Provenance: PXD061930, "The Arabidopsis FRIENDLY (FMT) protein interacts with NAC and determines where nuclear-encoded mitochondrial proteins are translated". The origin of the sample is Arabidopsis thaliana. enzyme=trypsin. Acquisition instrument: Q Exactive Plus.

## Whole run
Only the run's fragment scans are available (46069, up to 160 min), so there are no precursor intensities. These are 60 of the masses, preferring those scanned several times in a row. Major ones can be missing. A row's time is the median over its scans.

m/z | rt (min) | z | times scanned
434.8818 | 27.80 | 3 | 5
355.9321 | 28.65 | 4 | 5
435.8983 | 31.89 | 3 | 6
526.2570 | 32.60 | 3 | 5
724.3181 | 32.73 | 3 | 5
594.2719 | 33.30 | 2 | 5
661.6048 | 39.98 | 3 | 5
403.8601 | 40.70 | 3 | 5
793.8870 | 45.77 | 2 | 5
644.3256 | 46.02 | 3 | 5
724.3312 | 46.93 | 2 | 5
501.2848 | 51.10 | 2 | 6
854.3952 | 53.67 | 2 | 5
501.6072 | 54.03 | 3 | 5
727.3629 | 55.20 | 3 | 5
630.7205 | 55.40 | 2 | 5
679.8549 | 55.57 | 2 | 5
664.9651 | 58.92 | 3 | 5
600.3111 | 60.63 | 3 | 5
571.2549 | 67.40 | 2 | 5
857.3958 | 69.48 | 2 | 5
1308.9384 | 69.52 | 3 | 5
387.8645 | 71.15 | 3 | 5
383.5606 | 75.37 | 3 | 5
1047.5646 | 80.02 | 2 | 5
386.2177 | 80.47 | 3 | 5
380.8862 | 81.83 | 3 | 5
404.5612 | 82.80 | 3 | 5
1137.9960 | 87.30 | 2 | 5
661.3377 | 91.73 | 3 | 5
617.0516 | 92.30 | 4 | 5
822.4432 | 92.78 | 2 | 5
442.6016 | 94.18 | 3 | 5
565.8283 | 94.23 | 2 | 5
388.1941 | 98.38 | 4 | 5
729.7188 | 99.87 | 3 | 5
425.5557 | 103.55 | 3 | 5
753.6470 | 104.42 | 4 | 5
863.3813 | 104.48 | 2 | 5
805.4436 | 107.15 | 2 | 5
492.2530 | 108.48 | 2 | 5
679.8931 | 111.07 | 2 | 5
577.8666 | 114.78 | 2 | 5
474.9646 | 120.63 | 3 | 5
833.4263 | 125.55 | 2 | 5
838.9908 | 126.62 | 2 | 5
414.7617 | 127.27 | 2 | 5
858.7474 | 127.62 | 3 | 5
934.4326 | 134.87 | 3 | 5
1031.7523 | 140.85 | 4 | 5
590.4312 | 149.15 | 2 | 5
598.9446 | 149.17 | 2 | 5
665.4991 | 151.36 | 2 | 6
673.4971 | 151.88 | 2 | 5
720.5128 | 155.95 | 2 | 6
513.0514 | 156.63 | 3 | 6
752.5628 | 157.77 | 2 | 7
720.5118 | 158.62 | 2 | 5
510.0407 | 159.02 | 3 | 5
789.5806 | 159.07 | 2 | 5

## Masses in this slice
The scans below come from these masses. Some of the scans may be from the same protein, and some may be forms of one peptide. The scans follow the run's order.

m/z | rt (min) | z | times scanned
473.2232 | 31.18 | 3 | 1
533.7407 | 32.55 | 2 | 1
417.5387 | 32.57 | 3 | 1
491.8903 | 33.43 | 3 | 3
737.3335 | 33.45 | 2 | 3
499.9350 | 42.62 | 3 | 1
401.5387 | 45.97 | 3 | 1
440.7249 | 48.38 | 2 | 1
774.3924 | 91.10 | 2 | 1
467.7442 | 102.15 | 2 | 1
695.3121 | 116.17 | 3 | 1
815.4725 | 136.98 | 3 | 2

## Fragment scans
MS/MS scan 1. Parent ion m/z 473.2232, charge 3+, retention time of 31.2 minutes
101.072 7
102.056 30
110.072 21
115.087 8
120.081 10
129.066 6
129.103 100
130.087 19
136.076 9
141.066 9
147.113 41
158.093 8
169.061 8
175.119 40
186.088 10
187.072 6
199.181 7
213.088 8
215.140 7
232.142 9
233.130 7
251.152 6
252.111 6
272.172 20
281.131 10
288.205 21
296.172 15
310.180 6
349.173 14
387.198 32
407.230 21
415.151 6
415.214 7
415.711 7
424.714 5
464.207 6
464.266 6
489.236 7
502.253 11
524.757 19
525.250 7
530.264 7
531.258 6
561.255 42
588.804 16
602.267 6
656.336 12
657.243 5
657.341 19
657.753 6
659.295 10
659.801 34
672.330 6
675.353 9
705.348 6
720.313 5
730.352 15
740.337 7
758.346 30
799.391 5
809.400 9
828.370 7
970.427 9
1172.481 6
Peak assignments: 147.113 [y1 +K], 349.173 [y3 +SD], 464.207 [y4 +D], 561.255 [y5 +P], 281.131 [y5++], 659.801 [y12++], 758.346 [b7], 130.087 [y1-NH3], 740.337 [b7-H2O], 129.103 [a2], 730.352 [a7], 415.151 [int(PDSD)], 102.056 [Imm-E]
Interpretation: VGENRDSVPDSDK (prob. 99%)
Protein: Flavonol 7-O-rhamnosyltransferase (UGT89C1, Q9LNE6)

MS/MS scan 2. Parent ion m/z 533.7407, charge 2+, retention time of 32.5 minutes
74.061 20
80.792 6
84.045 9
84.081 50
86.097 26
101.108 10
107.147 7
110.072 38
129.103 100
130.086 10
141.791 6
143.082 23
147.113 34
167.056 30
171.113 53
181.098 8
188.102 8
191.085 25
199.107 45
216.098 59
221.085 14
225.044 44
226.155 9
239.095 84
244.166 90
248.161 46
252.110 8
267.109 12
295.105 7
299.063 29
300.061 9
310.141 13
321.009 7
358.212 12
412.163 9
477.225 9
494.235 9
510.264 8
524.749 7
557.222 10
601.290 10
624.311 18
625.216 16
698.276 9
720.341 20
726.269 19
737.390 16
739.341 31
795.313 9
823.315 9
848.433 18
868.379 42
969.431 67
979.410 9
Peak assignments: 147.113 [y1 +K], 244.166 [y2 +P], 510.264 [y4 +EH], 739.341 [y6 +ND], 868.379 [y7 +E], 969.431 [y8 +T], 199.107 [b2 +PT], 557.222 [b5 +END], 823.315 [b7 +EH], 412.163 [b7++], 129.103 [y1-H2O], 130.086 [y1-NH3], 226.155 [y2-H2O], 181.098 [b2-H2O], 310.141 [b3-H2O], 171.113 [a2], 74.061 [Imm-T], 84.045 [Imm-E-H2O], 84.081 [Imm-K-NH3], 101.108 [Imm-K], 110.072 [Imm-H]
Interpretation: PTENDEHPK (prob. 90%)
Protein: Large ribosomal subunit protein eL20x (RPL18AC, Q9LUD4)

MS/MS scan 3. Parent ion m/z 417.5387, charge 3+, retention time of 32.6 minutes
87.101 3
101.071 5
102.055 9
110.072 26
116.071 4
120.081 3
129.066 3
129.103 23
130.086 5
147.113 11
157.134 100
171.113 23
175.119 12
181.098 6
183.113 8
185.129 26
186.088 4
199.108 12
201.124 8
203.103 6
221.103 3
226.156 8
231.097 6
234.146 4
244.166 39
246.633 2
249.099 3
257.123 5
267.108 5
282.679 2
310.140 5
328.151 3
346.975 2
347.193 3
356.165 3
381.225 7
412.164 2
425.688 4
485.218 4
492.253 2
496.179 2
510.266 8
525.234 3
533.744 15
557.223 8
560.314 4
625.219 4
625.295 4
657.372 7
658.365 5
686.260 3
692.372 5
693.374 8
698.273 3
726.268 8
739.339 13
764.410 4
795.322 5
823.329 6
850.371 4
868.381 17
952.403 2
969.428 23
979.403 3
Compared with scan 2, this peptide measures about 184.13 Da heavier. Recurring here: scan 2's y1, y2, y4, y6, y7 and y8.
Peak assignments: 147.113 [y1 +K], 244.166 [y2 +P], 381.225 [y3 +H], 510.266 [y4 +E], 625.295 [y5 +D], 739.339 [y6 +N], 868.381 [y7 +E], 969.428 [y8 +T], 485.218 [y8++], 533.744 [y9++ +P], 356.165 [y9+++], 185.129 [b2 +AL], 129.103 [y1-H2O], 130.086 [y1-NH3], 226.156 [y2-H2O], 492.253 [y4-H2O], 246.633 [y4-H2O++], 850.371 [y7-H2O], 425.688 [y7-H2O++], 952.403 [y8-NH3], 525.234 [y9-NH3++], 157.134 [a2], 171.113 [int(PT-CO)], 181.098 [int(PT-H2O)], 199.108 [int(PT)], 203.103 [int(TE-CO)], 231.097 [int(TE)], 249.099 [int(EH-H2O)], 267.108 [int(EH)], 310.140 [int(PTE-H2O)], 328.151 [int(PTE)], 496.179 [int(NDEH)], 557.223 [int(PTEND)], 686.260 [int(PTENDE)], 102.055 [Imm-E], 110.072 [Imm-H]
Interpretation: ALPTENDEHPK (prob. 99%)
Protein: Large ribosomal subunit protein eL20x (RPL18AC, Q9LUD4)

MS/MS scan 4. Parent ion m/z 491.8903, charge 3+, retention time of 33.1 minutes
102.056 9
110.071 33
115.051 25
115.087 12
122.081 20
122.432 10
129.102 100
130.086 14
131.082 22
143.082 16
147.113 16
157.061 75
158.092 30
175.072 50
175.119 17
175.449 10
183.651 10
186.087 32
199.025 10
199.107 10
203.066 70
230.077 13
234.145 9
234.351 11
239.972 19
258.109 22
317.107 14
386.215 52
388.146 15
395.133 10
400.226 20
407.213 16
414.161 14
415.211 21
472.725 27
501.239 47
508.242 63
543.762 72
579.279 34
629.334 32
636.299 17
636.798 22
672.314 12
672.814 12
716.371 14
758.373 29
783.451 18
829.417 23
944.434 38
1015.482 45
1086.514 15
Peak assignments: 175.119 [y1 +R], 386.215 [y4 +GGP], 501.239 [y5 +D], 629.334 [y6 +K], 758.373 [y7 +E], 829.417 [y8 +A], 415.211 [y8++], 944.434 [y9 +D], 472.725 [y9++], 1015.482 [y10 +A], 508.242 [y10++], 1086.514 [y11 +A], 543.762 [y11++], 579.279 [y12++ +A], 636.299 [y13++ +N], 203.066 [b2 +SD], 317.107 [b3 +N], 388.146 [b4 +A], 158.092 [y1-NH3], 175.072 [a2], 115.051 [int(GG)], 115.087 [int(AA-CO)], 143.082 [int(AA)], 186.087 [int(NA)], 230.077 [int(DN)], 258.109 [int(AAD)], 102.056 [Imm-E], 636.798 [y13++ isotope]
Interpretation: SDNAAADAEKDGGPR (prob. 99%)
Protein: Serine/arginine-rich splicing factor SR45 (SR45, Q9SEE9)

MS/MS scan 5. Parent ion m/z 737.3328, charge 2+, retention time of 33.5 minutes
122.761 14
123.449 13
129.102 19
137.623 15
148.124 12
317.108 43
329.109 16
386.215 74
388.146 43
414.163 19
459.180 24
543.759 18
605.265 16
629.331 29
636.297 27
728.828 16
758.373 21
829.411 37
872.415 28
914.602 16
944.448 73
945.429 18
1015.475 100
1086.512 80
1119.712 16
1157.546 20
The same neutral mass as scan 4, in a different charge state and at about the same time. Shared peaks include scan 4's y6, y7, y8, y9, y10, y11, y11++ and y13++.
Peak assignments: 386.215 [y4], 629.331 [y6 +KD], 758.373 [y7 +E], 829.411 [y8 +A], 944.448 [y9 +D], 1015.475 [y10 +A], 1086.512 [y11 +A], 543.759 [y11++], 1157.546 [y12 +A], 636.297 [y13++ +N], 317.108 [b3 +SDN], 388.146 [b4 +A], 459.180 [b5 +A]
Interpretation: SDNAAADAEKDGGPR (prob. 99%)
Protein: Serine/arginine-rich splicing factor SR45 (SR45, Q9SEE9)

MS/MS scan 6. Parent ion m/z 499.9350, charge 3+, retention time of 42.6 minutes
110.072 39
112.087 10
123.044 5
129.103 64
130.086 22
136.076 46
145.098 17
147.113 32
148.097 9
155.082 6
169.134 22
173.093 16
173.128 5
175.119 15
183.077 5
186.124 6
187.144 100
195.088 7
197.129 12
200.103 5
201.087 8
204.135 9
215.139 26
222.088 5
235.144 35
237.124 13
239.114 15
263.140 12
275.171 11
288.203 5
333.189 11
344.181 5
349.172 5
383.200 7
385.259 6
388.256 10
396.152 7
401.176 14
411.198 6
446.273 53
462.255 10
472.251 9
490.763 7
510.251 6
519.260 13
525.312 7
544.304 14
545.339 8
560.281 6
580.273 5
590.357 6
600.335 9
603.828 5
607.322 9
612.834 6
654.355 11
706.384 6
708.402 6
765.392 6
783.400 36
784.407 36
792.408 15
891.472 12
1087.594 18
Peak assignments: 147.113 [y1 +K], 349.172 [y3 +SD], 462.255 [y4 +L], 590.357 [y5 +K], 792.408 [y7 +SD], 891.472 [y8 +V], 1087.594 [y10 +PV], 544.304 [y10++], 612.834 [y11++ +H], 173.093 [b2 +AT], 411.198 [b4 +TH], 607.322 [b6 +PV], 706.384 [b7 +V], 129.103 [y1-H2O], 130.086 [y1-NH3], 344.181 [y6-H2O++], 603.828 [y11-H2O++], 654.355 [y12-H2O++], 155.082 [b2-H2O], 145.098 [a2], 110.072 [Imm-H]
Interpretation: ATTHPVVSDKLSDK (prob. 99%)
Protein: Protein DJ-1 homolog A (DJ1A, Q9FPF0)
Probably mixed in: TLEEHLAGK (2+), giving 204.135 [y2], 215.139 [b2], 275.171 [y3], 388.256 [y4], 525.312 [y5], 783.400 [y7]

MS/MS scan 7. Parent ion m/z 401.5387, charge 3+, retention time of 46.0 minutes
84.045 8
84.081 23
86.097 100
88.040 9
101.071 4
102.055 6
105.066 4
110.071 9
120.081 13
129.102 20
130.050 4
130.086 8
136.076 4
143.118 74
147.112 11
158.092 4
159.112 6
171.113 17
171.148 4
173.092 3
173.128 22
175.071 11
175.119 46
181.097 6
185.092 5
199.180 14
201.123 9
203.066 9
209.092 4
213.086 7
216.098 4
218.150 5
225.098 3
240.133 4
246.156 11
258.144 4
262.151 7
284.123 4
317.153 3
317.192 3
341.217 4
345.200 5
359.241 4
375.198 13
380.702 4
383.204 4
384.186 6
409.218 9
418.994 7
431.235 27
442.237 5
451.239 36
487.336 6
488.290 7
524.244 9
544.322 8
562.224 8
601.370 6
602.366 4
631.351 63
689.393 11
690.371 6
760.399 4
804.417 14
Peak assignments: 175.119 [y1 +R], 246.156 [y2 +A], 359.241 [y3 +L], 487.336 [y4 +K], 602.366 [y5 +D], 689.393 [y6 +S], 345.200 [y6++], 804.417 [y7 +D], 451.239 [y8++ +P], 203.066 [b2 +DS], 158.092 [y1-NH3], 442.237 [y8-H2O++], 284.123 [b3-H2O], 88.040 [a1], 175.071 [a2], 84.081 [Imm-K-NH3], 86.097 [Imm-L/I]
Interpretation: DSVPDSDKLAR (prob. 99%)
Protein: Flavonol 7-O-rhamnosyltransferase (UGT89C1, Q9LNE6)
Probably mixed in: GISINAAR (2+), giving 171.113 [b2], 258.144 [b3], 317.192 [y3], 431.235 [y4], 544.322 [y5], 631.351 [y6]

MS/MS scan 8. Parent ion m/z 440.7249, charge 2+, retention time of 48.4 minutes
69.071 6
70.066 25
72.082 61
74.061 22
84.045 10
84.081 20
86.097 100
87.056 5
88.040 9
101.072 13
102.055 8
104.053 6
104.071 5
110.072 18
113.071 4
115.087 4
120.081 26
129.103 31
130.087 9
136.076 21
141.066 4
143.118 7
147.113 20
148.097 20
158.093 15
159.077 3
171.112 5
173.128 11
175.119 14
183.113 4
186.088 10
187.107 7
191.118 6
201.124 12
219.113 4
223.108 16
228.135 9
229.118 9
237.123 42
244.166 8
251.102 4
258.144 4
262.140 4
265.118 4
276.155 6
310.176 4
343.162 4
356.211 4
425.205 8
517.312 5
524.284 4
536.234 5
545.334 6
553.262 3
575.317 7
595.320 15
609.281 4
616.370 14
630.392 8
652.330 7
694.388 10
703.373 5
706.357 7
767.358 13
Peak assignments: 147.113 [y1 +K], 262.140 [y2 +D], 425.205 [y3 +Y], 553.262 [y4 +Q], 652.330 [y5 +V], 767.358 [y6 +D], 229.118 [b2 +ID], 129.103 [y1-H2O], 130.087 [y1-NH3], 536.234 [y4-NH3], 310.176 [b3-H2O], 201.124 [a2], 343.162 [int(DVQ)], 72.082 [Imm-V], 84.045 [Imm-Q-NH3], 84.081 [Imm-K-NH3], 86.097 [Imm-L/I], 88.040 [Imm-D], 101.072 [Imm-Q], 136.076 [Imm-Y]
Interpretation: IDVQYDK (prob. 99%)
Protein: Condensin complex subunit 2 (CAPH, Q564K3)

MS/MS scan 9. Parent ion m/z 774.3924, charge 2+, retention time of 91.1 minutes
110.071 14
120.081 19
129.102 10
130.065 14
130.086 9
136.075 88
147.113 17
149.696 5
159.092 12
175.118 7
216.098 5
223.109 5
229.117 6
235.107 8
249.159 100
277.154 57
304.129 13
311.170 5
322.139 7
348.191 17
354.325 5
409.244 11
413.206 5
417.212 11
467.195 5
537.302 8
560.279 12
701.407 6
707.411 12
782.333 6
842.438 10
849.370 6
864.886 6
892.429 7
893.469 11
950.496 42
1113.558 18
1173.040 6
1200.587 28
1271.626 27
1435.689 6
Peak assignments: 147.113 [y1 +K], 409.244 [y3 +YV], 537.302 [y4 +Q], 707.411 [y6 +GI], 893.469 [y8 +GE], 950.496 [y9 +G], 1113.558 [y10 +Y], 1200.587 [y11 +S], 1271.626 [y12 +A], 277.154 [b2 +IY], 348.191 [b3 +A], 129.102 [y1-H2O], 130.086 [y1-NH3], 417.212 [b4-H2O], 249.159 [a2], 235.107 [int(YA)], 304.129 [int(YAS-H2O)], 322.139 [int(YAS)], 136.075 [Imm-Y]
Interpretation: IYASYGGEGIQYVK (prob. 99%)
Protein: Jacalin-related lectin 34 (JAL34, O04310)

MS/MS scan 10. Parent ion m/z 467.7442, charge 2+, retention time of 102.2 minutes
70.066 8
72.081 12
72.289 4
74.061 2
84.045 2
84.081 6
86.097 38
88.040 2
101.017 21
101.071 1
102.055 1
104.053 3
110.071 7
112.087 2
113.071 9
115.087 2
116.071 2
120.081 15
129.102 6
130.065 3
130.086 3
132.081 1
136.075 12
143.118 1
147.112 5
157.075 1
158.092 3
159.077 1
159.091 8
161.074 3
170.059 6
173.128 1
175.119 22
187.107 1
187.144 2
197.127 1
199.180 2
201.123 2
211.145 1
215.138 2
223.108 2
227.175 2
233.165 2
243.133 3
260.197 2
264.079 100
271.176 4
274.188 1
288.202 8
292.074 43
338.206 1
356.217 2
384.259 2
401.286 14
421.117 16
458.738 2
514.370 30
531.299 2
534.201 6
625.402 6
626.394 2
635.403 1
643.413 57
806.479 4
Peak assignments: none made
Interpretation: no peptide assigned

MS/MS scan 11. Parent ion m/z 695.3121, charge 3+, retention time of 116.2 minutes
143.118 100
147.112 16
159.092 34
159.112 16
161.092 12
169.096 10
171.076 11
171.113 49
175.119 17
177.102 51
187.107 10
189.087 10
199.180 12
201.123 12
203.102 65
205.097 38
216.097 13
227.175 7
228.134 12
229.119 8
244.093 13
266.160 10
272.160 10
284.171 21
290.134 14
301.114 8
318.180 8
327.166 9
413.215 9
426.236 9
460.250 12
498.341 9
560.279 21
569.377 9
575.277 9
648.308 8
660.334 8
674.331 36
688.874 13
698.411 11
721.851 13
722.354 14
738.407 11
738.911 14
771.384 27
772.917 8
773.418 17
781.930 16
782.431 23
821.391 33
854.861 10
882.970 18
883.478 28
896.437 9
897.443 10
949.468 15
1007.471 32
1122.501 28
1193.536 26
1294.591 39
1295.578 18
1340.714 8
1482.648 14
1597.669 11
Peak assignments: 147.112 [y1 +K], 284.171 [y2 +H], 413.215 [y3 +E], 560.279 [y4 +F], 674.331 [y5 +N], 821.391 [y6 +F], 1007.471 [y7 +W], 1122.501 [y8 +D], 1193.536 [y9 +A], 1294.591 [y10 +T], 1482.648 [y12 +GM], 1597.669 [y13 +D], 171.113 [b2 +AV], 272.160 [b3 +T], 266.160 [y2-H2O], 854.861 [y14-NH3++], 143.118 [a2], 161.092 [int(TS-CO)], 171.076 [int(TS-H2O)], 189.087 [int(TS)], 201.123 [int(VT)], 216.097 [int(SQ)], 244.093 [int(QD)], 301.114 [int(QDG)], 159.092 [Imm-W]
Interpretation: AVTSQDGMTADWFNFEHK (prob. 99%)
Protein: GMP synthase [glutamine-hydrolyzing] (At1g63660, Q9CAD1)

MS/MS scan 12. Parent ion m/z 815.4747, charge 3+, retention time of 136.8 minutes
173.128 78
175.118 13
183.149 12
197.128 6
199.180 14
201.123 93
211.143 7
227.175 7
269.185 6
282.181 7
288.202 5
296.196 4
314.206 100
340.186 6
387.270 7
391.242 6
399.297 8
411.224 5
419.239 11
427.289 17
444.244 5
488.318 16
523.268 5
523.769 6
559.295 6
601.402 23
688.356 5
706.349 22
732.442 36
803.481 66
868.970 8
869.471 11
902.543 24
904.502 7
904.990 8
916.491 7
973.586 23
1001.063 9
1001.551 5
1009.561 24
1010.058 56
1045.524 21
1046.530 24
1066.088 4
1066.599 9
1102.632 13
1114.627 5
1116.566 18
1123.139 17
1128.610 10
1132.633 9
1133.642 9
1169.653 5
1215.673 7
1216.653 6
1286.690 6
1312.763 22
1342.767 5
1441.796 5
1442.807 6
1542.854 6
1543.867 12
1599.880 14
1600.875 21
Peak assignments: 175.118 [y1 +R], 288.202 [y2 +L], 387.270 [y3 +V], 488.318 [y4 +T], 601.402 [y5 +I], 732.442 [y6 +M], 803.481 [y7 +A], 973.586 [y9 +AV], 1102.632 [y10 +E], 1312.763 [y12 +PL], 1441.796 [y13 +E], 1599.880 [y15 +GT], 868.970 [y16++ +H], 1009.561 [y19++ +PIA], 1066.088 [y20++ +I], 201.123 [b2 +TV], 314.206 [b3 +L], 427.289 [b4 +I], 902.543 [b9], 1132.633 [b11 +TE], 1342.767 [b13 +PL], 1542.854 [b15 +EA], 296.196 [b3-H2O], 1114.627 [b11-H2O], 173.128 [a2], 399.297 [a4], 183.149 [int(IP-CO)], 199.180 [int(LI-CO)], 211.143 [int(IP)], 227.175 [int(LI)], 282.181 [int(PIA)], 340.186 [int(EPL)], 411.224 [int(PLEA)], 419.239 [int(PIAH)], 869.471 [y16++ isotope], 1010.058 [y19++ isotope], 1133.642 [b11 isotope], 1442.807 [y13 isotope], 1600.875 [y15 isotope]
Interpretation: TVLIPIAHGTEPLEAVAMITVLR (prob. 90%)
Protein: Protein DJ-1 homolog A (DJ1A, Q9FPF0)

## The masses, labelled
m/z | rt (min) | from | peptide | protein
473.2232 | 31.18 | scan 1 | VGENRDSVPDSDK | UGT89C1
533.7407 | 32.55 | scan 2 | PTENDEHPK | RPL18AC
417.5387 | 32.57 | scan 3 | ALPTENDEHPK | RPL18AC
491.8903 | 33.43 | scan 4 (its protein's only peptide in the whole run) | SDNAAADAEKDGGPR | SR45 (rests on one peptide)
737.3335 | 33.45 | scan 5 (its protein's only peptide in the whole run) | SDNAAADAEKDGGPR | SR45 (rests on one peptide)
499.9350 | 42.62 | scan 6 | ATTHPVVSDKLSDK | DJ1A
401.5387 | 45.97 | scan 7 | DSVPDSDKLAR | UGT89C1
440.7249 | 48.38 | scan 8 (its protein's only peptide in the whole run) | IDVQYDK | CAPH (rests on one peptide)
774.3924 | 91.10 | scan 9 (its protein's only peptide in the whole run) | IYASYGGEGIQYVK | JAL34 (rests on one peptide)
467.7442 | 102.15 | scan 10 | unassigned | -
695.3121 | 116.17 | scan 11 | AVTSQDGMTADWFNFEHK | GMP synthase [glutamine-hydrolyzing] (Q9CAD1)
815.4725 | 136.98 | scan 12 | TVLIPIAHGTEPLEAVAMITVLR | DJ1A

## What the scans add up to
- Scans 1 and 7: 2 peptides of Flavonol 7-O-rhamnosyltransferase (UGT89C1, Q9LNE6). These scans cover residues 374-389 of its 435 residues.
- Scans 2 and 3: 2 peptides of Large ribosomal subunit protein eL20x (RPL18AC, Q9LUD4). These scans cover residues 15-25 of its 178 residues.
- Scans 6 and 12: 2 peptides of Protein DJ-1 homolog A (DJ1A, Q9FPF0). These scans cover residues 7-29 and 331-344 of its 392 residues.